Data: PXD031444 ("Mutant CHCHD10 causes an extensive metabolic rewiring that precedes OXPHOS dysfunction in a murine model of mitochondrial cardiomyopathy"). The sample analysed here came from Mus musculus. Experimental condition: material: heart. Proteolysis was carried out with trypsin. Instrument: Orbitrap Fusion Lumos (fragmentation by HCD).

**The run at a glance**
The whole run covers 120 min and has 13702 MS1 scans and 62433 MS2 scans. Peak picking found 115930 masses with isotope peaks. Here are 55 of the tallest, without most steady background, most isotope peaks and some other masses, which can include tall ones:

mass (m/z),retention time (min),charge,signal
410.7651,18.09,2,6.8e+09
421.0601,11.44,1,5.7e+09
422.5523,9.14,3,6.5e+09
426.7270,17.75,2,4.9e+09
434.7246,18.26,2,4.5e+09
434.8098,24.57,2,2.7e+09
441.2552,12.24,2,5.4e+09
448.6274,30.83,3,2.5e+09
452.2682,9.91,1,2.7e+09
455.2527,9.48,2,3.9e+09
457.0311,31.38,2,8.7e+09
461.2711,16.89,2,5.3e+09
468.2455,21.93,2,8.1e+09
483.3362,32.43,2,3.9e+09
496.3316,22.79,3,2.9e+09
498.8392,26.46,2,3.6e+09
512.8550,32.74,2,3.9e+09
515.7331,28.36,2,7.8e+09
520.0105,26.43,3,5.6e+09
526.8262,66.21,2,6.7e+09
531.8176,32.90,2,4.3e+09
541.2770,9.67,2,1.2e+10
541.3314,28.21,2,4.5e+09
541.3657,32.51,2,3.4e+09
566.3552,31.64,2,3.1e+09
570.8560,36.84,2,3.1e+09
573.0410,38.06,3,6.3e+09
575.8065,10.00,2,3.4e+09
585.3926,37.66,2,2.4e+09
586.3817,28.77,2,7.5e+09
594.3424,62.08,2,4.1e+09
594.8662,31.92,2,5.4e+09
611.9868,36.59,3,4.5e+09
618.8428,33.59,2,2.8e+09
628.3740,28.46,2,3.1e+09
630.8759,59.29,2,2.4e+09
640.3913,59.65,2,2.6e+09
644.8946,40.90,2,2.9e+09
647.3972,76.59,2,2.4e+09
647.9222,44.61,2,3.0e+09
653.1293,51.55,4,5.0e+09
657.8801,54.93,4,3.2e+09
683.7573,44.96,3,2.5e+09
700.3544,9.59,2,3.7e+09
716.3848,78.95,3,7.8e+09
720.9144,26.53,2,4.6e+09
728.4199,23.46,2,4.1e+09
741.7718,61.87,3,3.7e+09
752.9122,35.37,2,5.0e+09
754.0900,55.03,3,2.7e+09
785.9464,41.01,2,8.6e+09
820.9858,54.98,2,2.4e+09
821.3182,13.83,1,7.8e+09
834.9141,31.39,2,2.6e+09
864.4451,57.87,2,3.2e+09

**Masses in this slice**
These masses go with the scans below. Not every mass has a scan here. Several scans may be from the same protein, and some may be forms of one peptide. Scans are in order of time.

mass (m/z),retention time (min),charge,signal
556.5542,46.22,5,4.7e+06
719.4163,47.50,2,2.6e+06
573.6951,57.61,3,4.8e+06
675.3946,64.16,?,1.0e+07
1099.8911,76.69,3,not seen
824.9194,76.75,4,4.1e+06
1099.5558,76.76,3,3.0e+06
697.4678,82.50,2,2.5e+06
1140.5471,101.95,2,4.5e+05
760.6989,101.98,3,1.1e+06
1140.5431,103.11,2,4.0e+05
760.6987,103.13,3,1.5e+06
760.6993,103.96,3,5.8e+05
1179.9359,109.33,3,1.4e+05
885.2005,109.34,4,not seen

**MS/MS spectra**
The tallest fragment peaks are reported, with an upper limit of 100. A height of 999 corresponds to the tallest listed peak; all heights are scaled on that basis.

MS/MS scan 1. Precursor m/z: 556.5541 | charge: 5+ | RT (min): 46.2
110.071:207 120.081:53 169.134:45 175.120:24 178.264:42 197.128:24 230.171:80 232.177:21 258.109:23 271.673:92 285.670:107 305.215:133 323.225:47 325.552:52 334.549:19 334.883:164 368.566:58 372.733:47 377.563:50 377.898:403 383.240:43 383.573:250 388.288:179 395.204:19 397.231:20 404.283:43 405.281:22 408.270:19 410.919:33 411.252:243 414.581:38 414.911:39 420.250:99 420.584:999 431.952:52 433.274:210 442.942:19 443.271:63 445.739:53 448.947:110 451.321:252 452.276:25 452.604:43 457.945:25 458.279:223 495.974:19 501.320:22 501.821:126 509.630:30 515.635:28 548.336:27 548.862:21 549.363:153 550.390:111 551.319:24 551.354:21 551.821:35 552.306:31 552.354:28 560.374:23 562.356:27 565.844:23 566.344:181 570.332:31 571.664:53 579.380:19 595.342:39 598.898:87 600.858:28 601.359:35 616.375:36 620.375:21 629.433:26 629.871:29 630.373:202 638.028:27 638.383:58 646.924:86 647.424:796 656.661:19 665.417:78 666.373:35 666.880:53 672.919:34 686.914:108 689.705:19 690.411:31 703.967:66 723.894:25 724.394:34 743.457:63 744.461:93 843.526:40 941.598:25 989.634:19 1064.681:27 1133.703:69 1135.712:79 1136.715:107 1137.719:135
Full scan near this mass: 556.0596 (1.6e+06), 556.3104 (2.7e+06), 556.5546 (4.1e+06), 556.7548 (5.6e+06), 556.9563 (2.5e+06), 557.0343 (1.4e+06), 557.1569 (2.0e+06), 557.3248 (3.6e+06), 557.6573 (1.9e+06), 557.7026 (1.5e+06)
Fragment annotation: 451.321 (y1 +K(+304.21)); 550.390 (y2 +V); 665.417 (y3 +D); 549.363 (y4++ +K(+304.21)); 598.898 (y5++ +V); 647.424 (y6++ +P); 431.952 (y6+++); 703.967 (y7++ +L); 433.274 (b1 +(+304.21)-Q); 570.332 (b2 +H); 285.670 (b2++); 501.821 (b3++ +K(+304.21)); 334.883 (b3+++); 566.344 (b4++ +E); 377.898 (b4+++); 630.373 (b5++ +Q); 420.584 (b5+++); 686.914 (b6++ +L); 458.279 (b6+++); 743.457 (b7++ +L); 495.974 (b7+++); 405.281 (a1); 169.134 (int PV-CO); 197.128 (int PV); 258.109 (int EQ); 548.336 (int K(+304.21)D); 562.356 (int K(+304.21)E); 629.433 (int PVK(+304.21)); 690.411 (int K(+304.21)EQ); 744.461 (int PVK(+304.21)D); 843.526 (int PVK(+304.21)DV); 110.071 (Imm-H); 305.215 (whole tag)
Ranked matches:
#1 (+304.21)-QHK(+304.21)EQLLPVK(+304.21)DVK(+304.21)	99%
From: Complement factor B (Cfb, P04186)

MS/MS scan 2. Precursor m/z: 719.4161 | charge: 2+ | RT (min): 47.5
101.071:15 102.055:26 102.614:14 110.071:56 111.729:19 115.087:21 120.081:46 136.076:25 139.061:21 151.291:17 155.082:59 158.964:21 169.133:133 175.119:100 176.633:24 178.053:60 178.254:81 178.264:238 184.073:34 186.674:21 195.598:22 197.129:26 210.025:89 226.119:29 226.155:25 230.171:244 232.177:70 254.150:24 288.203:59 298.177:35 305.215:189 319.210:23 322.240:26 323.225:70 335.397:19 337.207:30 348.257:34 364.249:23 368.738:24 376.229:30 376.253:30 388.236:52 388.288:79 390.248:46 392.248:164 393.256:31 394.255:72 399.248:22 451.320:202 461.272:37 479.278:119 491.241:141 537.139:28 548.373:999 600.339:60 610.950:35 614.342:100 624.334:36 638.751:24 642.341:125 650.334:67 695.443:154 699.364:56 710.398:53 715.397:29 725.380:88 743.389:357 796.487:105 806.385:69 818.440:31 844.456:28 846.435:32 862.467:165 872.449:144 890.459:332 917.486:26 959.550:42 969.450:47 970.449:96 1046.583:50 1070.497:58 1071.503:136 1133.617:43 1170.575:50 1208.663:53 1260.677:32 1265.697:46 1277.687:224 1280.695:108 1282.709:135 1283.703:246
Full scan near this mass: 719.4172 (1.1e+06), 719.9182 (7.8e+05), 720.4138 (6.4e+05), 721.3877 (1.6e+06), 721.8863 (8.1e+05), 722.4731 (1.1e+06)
Fragment annotation: 451.320 (y1 +K(+304.21)); 548.373 (y2 +P); 695.443 (y3 +F); 796.487 (y4 +T); 959.550 (y5 +Y); 1046.583 (y6 +S); 392.248 (b1 +(+304.21)-S); 479.278 (b2 +S); 642.341 (b3 +Y); 743.389 (b4 +T); 890.459 (b5 +F); 461.272 (b2-H2O); 624.334 (b3-H2O); 725.380 (b4-H2O); 872.449 (b5-H2O); 364.249 (a1); 614.342 (a3); 715.397 (a4); 862.467 (a5); 120.081 (Imm-F); 136.076 (Imm-Y); 305.215 (whole tag)
Ranked matches:
#1 (+304.21)-SSYTFPK(+304.21)	99%
From: Enoyl-CoA delta isomerase 2 (Eci2, Q9WUR2)

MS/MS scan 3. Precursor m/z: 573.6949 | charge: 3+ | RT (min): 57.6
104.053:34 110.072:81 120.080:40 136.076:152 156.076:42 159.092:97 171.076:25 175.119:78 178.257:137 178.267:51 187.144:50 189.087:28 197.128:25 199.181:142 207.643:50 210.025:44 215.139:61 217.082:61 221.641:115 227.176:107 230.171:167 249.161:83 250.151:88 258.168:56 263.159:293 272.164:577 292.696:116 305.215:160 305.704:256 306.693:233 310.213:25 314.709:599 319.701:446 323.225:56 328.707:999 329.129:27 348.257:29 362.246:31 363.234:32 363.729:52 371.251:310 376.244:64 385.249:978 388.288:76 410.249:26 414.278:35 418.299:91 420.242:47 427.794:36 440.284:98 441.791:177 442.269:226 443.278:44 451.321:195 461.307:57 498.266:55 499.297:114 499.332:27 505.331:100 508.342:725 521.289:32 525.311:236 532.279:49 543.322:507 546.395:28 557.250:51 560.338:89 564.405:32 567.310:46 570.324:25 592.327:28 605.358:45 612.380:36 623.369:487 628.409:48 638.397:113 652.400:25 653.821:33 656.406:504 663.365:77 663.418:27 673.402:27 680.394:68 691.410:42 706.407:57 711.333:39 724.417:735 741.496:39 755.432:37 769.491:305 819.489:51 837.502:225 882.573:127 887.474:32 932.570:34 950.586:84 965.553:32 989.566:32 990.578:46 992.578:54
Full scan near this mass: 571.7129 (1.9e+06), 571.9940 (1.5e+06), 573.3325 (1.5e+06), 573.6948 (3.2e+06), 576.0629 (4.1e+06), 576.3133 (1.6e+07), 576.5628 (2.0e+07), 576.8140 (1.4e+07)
Fragment annotation: 451.321 (y1 +K(+304.21)); 508.342 (y2 +G); 623.369 (y3 +D); 724.417 (y4 +T); 837.502 (y5 +L); 950.586 (y6 +L); 221.641 (b1++ +(+304.21)-H); 543.322 (b2 +T); 272.164 (b2++); 656.406 (b3 +I); 328.707 (b3++); 769.491 (b4 +I); 385.249 (b4++); 882.573 (b5 +L); 441.791 (b5++); 605.358 (y3-H2O); 706.407 (y4-H2O); 819.489 (y5-H2O); 410.249 (y5-H2O++); 932.570 (y6-H2O); 525.311 (b2-H2O); 263.159 (b2-H2O++); 638.397 (b3-H2O); 319.701 (b3-H2O++); 376.244 (b4-H2O++); 414.278 (a1); 628.409 (a3); 741.496 (a4); 187.144 (int TI-CO); 189.087 (int TD-CO); 197.128 (int TI-H2O); 199.181 (int II-CO); 215.139 (int TI); 217.082 (int TD); 227.176 (int II); 110.072 (Imm-H); 305.215 (whole tag)
Ranked matches:
#1 (+304.21)-HTIILLTDGK(+304.21)	99%
From: a variant or close relative of Complement factor B (Cfb, P04186)

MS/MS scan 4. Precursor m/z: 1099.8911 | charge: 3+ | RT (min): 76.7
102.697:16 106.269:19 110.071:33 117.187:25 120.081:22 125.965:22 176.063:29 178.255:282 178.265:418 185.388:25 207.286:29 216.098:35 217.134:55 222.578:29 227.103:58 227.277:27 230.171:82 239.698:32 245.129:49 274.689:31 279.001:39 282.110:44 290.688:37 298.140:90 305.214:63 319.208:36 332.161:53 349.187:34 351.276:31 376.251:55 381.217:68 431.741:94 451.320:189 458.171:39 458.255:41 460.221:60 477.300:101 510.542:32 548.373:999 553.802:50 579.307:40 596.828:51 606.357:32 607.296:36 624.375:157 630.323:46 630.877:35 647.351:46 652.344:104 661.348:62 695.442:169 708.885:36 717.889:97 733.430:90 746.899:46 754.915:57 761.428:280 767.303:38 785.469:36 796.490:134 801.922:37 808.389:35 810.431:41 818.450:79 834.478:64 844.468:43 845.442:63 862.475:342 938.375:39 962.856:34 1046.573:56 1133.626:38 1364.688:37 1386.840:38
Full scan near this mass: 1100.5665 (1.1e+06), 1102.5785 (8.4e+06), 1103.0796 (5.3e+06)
Fragment annotation: 451.320 (y1 +K(+304.21)); 548.373 (y2 +P); 274.689 (y2++); 695.442 (y3 +F); 796.490 (y4 +T); 1133.626 (y7 +SSY); 1364.688 (y9 +AC(+57.02)); 376.251 (b1 +(+304.21)-A); 477.300 (b2 +T); 761.428 (b4 +FH); 381.217 (b4++); 862.475 (b5 +T); 431.741 (b5++); 553.802 (b7++ +PF); 661.348 (b9++ +SQ); 717.889 (b10++ +L); 810.431 (b12++ +GQ); 606.357 (b3-H2O); 844.468 (b5-H2O); 652.344 (b9-H2O++); 708.885 (b10-H2O++); 801.922 (b12-NH3++); 733.430 (a4); 834.478 (a5); 216.098 (int SQ); 217.134 (int PF-CO); 227.103 (int PE); 245.129 (int PF); 298.140 (int PEA); 332.161 (int PFS); 458.171 (int PEAC(+57.02)); 460.221 (int PFSQ); 630.323 (int PFSQLG); 110.071 (Imm-H); 120.081 (Imm-F); 305.214 (whole tag)
Ranked matches:
#1 (+304.21)-ATFHTPFSQLGQSPEAC(+57.02)SSYTFPK(+304.21) isolated at M+1	99%
From: Enoyl-CoA delta isomerase 2 (Eci2, Q9WUR2)

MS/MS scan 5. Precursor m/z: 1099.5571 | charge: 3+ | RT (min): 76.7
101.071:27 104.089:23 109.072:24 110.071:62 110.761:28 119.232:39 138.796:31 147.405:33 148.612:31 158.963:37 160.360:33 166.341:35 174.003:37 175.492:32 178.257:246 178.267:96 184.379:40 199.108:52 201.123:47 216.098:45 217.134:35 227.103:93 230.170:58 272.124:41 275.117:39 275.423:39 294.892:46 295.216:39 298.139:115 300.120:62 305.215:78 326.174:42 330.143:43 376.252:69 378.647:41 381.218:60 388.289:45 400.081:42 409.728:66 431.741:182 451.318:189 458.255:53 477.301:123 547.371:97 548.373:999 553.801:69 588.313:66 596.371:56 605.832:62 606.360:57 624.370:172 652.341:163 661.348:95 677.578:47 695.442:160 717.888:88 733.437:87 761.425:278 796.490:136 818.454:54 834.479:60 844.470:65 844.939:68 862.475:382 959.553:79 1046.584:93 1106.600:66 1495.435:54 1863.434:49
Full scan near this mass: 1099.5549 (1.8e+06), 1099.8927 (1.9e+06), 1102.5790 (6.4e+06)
Compared with scan 2, the neutral mass is about 1858.83 Da heavier. Recurring here: scan 2's y1, y2, y3, y4, y5 and y6.
Fragment annotation: 451.318 (y1 +K(+304.21)); 548.373 (y2 +P); 695.442 (y3 +F); 796.490 (y4 +T); 959.553 (y5 +Y); 1046.584 (y6 +S); 376.252 (b1 +(+304.21)-A); 477.301 (b2 +T); 624.370 (b3 +F); 761.425 (b4 +H); 381.218 (b4++); 862.475 (b5 +T); 431.741 (b5++); 1106.600 (b7 +PF); 553.801 (b7++); 661.348 (b9++ +SQ); 717.888 (b10++ +L); 606.360 (b3-H2O); 844.470 (b5-H2O); 588.313 (b8-H2O++); 652.341 (b9-H2O++); 844.939 (b13-H2O++); 596.371 (a3); 733.437 (a4); 834.479 (a5); 199.108 (int TP); 216.098 (int SQ); 227.103 (int PE); 298.139 (int PEA); 101.071 (Imm-Q); 110.071 (Imm-H); 305.215 (whole tag)
Ranked matches:
#1 (+304.21)-ATFHTPFSQLGQSPEAC(+57.02)SSYTFPK(+304.21)	99%
From: Enoyl-CoA delta isomerase 2 (Eci2, Q9WUR2)

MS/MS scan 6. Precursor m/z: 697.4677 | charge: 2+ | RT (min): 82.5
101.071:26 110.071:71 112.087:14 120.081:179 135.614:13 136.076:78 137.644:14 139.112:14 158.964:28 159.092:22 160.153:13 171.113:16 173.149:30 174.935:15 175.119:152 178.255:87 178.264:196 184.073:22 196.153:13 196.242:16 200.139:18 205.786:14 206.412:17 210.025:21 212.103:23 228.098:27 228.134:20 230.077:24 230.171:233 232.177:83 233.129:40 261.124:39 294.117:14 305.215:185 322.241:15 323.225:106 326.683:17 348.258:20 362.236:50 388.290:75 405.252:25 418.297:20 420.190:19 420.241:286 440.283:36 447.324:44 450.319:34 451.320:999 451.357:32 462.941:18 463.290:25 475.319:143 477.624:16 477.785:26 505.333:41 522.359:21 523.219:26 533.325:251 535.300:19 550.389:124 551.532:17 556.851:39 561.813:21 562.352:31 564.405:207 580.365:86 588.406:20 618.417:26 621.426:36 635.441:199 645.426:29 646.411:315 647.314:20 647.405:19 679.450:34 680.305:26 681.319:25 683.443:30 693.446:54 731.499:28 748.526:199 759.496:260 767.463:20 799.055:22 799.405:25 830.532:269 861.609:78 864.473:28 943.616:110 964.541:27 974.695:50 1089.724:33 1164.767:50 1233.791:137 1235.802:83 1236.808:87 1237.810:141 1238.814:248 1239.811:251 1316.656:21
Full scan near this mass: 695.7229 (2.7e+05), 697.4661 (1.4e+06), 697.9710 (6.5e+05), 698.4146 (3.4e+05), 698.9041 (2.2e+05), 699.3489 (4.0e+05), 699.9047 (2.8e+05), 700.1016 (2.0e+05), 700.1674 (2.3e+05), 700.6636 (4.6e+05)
Fragment annotation: 451.320 (y1 +K(+304.21)); 564.405 (y2 +L); 635.441 (y3 +A); 748.526 (y4 +L); 861.609 (y5 +I); 974.695 (y6 +I); 420.241 (b1 +(+304.21)-D); 533.325 (b2 +I); 646.411 (b3 +I); 759.496 (b4 +L); 830.532 (b5 +A); 943.616 (b6 +L); 731.499 (y4-NH3); 505.333 (a2); 618.417 (a3); 305.215 (whole tag)
Ranked matches:
#1 (+304.21)-DIILALK(+304.21)	99%
From: Enoyl-CoA delta isomerase 2 (Eci2, Q9WUR2)

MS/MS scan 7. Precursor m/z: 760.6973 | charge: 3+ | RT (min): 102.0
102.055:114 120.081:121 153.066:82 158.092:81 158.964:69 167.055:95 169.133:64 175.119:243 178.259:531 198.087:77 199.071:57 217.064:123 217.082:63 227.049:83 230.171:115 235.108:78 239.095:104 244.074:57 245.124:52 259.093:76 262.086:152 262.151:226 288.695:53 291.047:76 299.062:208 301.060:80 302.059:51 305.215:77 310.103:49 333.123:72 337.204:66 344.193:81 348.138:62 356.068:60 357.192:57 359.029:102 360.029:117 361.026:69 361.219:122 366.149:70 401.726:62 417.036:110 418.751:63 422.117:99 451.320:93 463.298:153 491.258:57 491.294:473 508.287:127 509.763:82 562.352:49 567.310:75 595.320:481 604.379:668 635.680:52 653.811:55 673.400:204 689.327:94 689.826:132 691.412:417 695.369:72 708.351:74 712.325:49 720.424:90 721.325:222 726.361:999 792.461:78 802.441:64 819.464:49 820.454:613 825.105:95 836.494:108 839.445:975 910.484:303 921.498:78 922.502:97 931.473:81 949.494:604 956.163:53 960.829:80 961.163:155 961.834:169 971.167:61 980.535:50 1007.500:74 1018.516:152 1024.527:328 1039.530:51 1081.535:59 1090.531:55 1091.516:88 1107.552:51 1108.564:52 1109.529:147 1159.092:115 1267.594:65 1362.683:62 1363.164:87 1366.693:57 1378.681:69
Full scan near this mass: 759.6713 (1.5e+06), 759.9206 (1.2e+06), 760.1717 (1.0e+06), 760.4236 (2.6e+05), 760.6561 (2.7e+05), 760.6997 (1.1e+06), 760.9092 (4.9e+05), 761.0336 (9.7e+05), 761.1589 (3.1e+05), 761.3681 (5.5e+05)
Fragment annotation: 175.119 (y1 +R); 262.151 (y2 +S); 361.219 (y3 +V); 508.287 (y4 +F); 595.320 (y5 +S); 726.361 (y6 +M); 839.445 (y7 +I); 910.484 (y8 +A); 1024.527 (y9 +N); 491.294 (b1 +(+304.21)-W); 604.379 (b2 +L); 691.412 (b3 +S); 820.454 (b4 +E); 949.494 (b5 +E); 1109.529 (b6 +C(+57.02)); 158.092 (y1-NH3); 245.124 (y2-NH3); 344.193 (y3-NH3); 491.258 (y4-NH3); 708.351 (y6-H2O); 1007.500 (y9-NH3); 1267.594 (y11-CH4SO); 673.400 (b3-H2O); 802.441 (b4-H2O); 1091.516 (b6-H2O); 463.298 (a1); 792.461 (a4); 921.498 (a5); 1081.535 (a6); 199.071 (int SE-H2O); 217.082 (int SE); 235.108 (int SF); 259.093 (int EE); 262.086 (int M(+15.99)N); 333.123 (int M(+15.99)NA); 348.138 (int MSF-H2O); 366.149 (int MSF); 422.117 (int C(+57.02)M(+15.99)N); 102.055 (Imm-E); 120.081 (Imm-F); 305.215 (whole tag)
Ranked matches:
#1 (+304.21)-WLSEEC(+57.02)M(+15.99)NAIMSFVSR	99%
From: Enoyl-CoA delta isomerase 2 (Eci2, Q9WUR2)

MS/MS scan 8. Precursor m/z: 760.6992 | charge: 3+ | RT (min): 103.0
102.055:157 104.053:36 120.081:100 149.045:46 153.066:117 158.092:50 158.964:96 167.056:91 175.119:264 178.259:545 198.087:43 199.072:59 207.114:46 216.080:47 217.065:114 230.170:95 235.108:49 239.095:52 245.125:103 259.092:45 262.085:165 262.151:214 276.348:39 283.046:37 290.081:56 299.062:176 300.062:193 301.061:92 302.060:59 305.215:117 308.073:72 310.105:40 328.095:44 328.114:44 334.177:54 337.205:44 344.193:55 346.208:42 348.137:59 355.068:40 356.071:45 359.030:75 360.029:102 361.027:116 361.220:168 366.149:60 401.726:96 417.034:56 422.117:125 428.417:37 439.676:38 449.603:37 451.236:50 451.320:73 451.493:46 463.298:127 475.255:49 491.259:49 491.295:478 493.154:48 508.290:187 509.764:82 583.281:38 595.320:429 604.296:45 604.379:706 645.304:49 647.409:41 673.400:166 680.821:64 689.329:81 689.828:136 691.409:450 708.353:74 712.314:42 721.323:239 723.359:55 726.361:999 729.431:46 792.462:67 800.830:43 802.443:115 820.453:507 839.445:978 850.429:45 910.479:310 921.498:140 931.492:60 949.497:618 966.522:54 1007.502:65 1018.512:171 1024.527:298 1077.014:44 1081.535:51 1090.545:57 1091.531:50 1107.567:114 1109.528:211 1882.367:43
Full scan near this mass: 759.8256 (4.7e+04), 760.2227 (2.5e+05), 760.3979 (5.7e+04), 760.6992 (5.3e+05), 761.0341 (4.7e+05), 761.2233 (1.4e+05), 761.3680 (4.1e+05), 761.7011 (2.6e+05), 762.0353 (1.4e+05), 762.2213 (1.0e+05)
Same precursor as scan 7. The peaks in common include that scan's y2, y3, y4, y5, y6, y7, y8 and y9.
Fragment annotation: 175.119 (y1 +R); 262.151 (y2 +S); 361.220 (y3 +V); 508.290 (y4 +F); 595.320 (y5 +S); 726.361 (y6 +M); 839.445 (y7 +I); 910.479 (y8 +A); 1024.527 (y9 +N); 491.295 (b1 +(+304.21)-W); 604.379 (b2 +L); 691.409 (b3 +S); 820.453 (b4 +E); 949.497 (b5 +E); 1109.528 (b6 +C(+57.02)); 158.092 (y1-NH3); 245.125 (y2-NH3); 344.193 (y3-NH3); 491.259 (y4-NH3); 708.353 (y6-H2O); 1007.502 (y9-NH3); 1107.567 (y10-CH4SO); 673.400 (b3-H2O); 802.443 (b4-H2O); 931.492 (b5-H2O); 463.298 (a1); 792.462 (a4); 921.498 (a5); 1081.535 (a6); 207.114 (int SF-CO); 235.108 (int SF); 259.092 (int EE); 262.085 (int M(+15.99)N); 290.081 (int EC(+57.02)); 308.073 (int C(+57.02)M(+15.99)); 334.177 (int SFV); 348.137 (int MSF-H2O); 366.149 (int MSF); 422.117 (int C(+57.02)M(+15.99)N); 493.154 (int C(+57.02)M(+15.99)NA); 102.055 (Imm-E); 104.053 (Imm-M); 120.081 (Imm-F); 305.215 (whole tag)
Ranked matches:
#1 (+304.21)-WLSEEC(+57.02)M(+15.99)NAIMSFVSR	99%
From: Enoyl-CoA delta isomerase 2 (Eci2, Q9WUR2)

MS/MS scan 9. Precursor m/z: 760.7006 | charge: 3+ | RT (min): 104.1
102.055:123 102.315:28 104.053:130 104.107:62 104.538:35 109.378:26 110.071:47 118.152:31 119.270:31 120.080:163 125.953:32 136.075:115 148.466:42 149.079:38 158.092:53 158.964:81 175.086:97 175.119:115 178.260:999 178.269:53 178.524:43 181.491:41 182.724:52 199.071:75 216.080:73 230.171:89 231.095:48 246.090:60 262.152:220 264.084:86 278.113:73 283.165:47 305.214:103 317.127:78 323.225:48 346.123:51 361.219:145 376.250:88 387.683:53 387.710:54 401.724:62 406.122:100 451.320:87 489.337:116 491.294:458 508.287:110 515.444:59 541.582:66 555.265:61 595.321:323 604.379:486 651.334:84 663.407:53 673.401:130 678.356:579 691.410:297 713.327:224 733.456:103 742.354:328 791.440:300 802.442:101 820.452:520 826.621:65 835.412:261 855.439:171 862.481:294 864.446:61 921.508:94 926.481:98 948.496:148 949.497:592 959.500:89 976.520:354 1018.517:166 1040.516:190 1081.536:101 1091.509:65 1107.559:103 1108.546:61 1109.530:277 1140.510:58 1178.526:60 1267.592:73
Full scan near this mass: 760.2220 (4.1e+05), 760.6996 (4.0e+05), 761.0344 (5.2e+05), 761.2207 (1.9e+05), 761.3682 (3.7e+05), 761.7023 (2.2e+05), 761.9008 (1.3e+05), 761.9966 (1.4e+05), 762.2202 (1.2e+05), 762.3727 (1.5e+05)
Same precursor as scan 8. A modification may sit on another residue here, which would move the fragments between the two sites. Shared peaks include that scan's b4, b5, b6, y1, y2, y3, y4 and y5.
Fragment annotation: 175.119 (y1 +R); 262.152 (y2 +S); 361.219 (y3 +V); 508.287 (y4 +F); 595.321 (y5 +S); 742.354 (y6 +M(+15.99)); 855.439 (y7 +I); 926.481 (y8 +A); 1040.516 (y9 +N); 491.294 (b1 +(+304.21)-W); 604.379 (b2 +L); 691.410 (b3 +S); 820.452 (b4 +E); 949.497 (b5 +E); 1109.530 (b6 +C(+57.02)); 158.092 (y1-NH3); 678.356 (y6-CH4SO); 791.440 (y7-CH4SO); 862.481 (y8-CH4SO); 976.520 (y9-CH4SO); 1107.559 (y10-CH4SO); 1267.592 (y11-CH4SO); 673.401 (b3-H2O); 802.442 (b4-H2O); 1091.509 (b6-H2O); 1081.536 (a6); 246.090 (int MN); 317.127 (int MNA); 346.123 (int SEE); 406.122 (int C(+57.02)MN); 102.055 (Imm-E); 104.053 (Imm-M); 120.080 (Imm-F); 305.214 (whole tag)
Ranked matches:
#1 (+304.21)-WLSEEC(+57.02)MNAIM(+15.99)SFVSR	99%
From: Enoyl-CoA delta isomerase 2 (Eci2, Q9WUR2)

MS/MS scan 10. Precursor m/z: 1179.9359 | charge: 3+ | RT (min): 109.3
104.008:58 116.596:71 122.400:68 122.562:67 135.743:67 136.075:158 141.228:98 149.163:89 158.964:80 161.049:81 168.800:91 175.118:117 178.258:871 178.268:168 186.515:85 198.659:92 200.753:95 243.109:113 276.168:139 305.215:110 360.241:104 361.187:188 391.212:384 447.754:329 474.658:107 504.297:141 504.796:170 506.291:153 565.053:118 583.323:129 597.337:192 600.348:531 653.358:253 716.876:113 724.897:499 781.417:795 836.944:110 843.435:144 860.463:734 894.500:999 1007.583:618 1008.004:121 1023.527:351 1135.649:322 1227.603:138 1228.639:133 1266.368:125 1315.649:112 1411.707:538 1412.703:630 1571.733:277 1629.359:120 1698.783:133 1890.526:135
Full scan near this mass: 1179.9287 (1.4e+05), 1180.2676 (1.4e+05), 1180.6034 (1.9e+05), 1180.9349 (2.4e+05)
Fragment annotation: 175.118 (y1 +R); 276.168 (y2 +T); 600.348 (y5 +PVQ); 860.463 (y7 +PY); 1023.527 (y8 +Y); 1227.603 (y10 +GF); 1411.707 (y12 +PS); 1571.733 (y13 +C(+57.02)); 506.291 (b3 +(+304.21)-GGS); 653.358 (b4 +F); 781.417 (b5 +Q); 894.500 (b6 +L); 1007.583 (b7 +L); 1135.649 (b8 +Q); 583.323 (y5-NH3); 843.435 (y7-NH3); 243.109 (int QGG); 136.075 (Imm-Y); 305.215 (whole tag); 1412.703 (y12 isotope)
Ranked matches:
#1 (+304.21)-GGSFQLLQGGQALEYLC(+57.02)PSGFYPYPVQTR	99%
From: Complement factor B (Cfb, P04186)

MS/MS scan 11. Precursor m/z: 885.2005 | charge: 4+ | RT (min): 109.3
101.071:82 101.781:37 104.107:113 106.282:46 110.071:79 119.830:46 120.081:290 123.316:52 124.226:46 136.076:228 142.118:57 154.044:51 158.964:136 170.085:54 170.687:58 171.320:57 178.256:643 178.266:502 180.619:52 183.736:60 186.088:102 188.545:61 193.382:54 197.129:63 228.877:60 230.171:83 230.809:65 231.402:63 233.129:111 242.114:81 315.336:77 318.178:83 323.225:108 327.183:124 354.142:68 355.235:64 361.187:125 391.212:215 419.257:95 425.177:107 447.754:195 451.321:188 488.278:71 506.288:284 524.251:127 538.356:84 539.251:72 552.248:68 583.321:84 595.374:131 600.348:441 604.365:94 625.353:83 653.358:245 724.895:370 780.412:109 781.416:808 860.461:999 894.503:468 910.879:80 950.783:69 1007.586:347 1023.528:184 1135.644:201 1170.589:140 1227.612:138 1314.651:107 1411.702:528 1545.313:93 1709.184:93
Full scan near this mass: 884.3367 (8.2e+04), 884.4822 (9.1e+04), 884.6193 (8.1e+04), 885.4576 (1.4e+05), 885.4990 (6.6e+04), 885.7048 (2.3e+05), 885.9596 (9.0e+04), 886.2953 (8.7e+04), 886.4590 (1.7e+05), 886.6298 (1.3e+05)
Same neutral mass as scan 10, in a different charge state and at about the same time. Shared peaks include scan 10's b6, b7, b8, y5, y7, y8, y10 and y12.
Fragment annotation: 600.348 (y5); 860.461 (y7 +PY); 1023.528 (y8 +Y); 1170.589 (y9 +F); 1227.612 (y10 +G); 1314.651 (y11 +S); 1411.702 (y12 +P); 419.257 (b2 +(+304.21)-GG); 506.288 (b3 +S); 653.358 (b4 +F); 781.416 (b5 +Q); 894.503 (b6 +L); 1007.586 (b7 +L); 1135.644 (b8 +Q); 583.321 (y5-NH3); 488.278 (b3-H2O); 186.088 (int QG); 197.129 (int PV); 242.114 (int PSG); 355.235 (int QLL); 552.248 (int PSGFY); 101.071 (Imm-Q); 120.081 (Imm-F); 136.076 (Imm-Y)
Ranked matches:
#1 (+304.21)-GGSFQLLQGGQALEYLC(+57.02)PSGFYPYPVQTR	99%
From: Complement factor B (Cfb, P04186)

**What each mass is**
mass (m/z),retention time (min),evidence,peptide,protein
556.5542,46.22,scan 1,(+304.21)-QHK(+304.21)EQLLPVK(+304.21)DVK(+304.21),Cfb
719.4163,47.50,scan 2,(+304.21)-SSYTFPK(+304.21),Eci2
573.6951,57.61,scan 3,(+304.21)-HTIILLTDGK(+304.21),a variant or close relative of Cfb
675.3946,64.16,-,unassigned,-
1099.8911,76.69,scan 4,(+304.21)-ATFHTPFSQLGQSPEAC(+57.02)SSYTFPK(+304.21) isolated at M+1,Eci2
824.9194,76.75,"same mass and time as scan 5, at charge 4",(+304.21)-ATFHTPFSQLGQSPEAC(+57.02)SSYTFPK(+304.21),Eci2
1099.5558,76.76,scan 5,(+304.21)-ATFHTPFSQLGQSPEAC(+57.02)SSYTFPK(+304.21),Eci2
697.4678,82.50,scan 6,(+304.21)-DIILALK(+304.21),Eci2
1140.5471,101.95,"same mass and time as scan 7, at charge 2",(+304.21)-WLSEEC(+57.02)M(+15.99)NAIMSFVSR,Eci2
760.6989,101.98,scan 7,(+304.21)-WLSEEC(+57.02)M(+15.99)NAIMSFVSR,Eci2
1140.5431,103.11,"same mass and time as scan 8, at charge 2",(+304.21)-WLSEEC(+57.02)M(+15.99)NAIMSFVSR,Eci2
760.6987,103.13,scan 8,(+304.21)-WLSEEC(+57.02)M(+15.99)NAIMSFVSR,Eci2
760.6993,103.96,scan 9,(+304.21)-WLSEEC(+57.02)MNAIM(+15.99)SFVSR,Eci2
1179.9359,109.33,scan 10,(+304.21)-GGSFQLLQGGQALEYLC(+57.02)PSGFYPYPVQTR,Cfb
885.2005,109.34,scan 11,(+304.21)-GGSFQLLQGGQALEYLC(+57.02)PSGFYPYPVQTR,Cfb

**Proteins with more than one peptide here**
- Scans 1, 3, 10 and 11: 3 peptides of Complement factor B (Cfb, P04186) or of its close relatives.
- Scans 2, 4, 5, 6, 7, 8 and 9: 4 peptides of Enoyl-CoA delta isomerase 2 (Eci2, Q9WUR2). These scans cover residues 169-175, 263-286 and 372-387 of its 391 residues.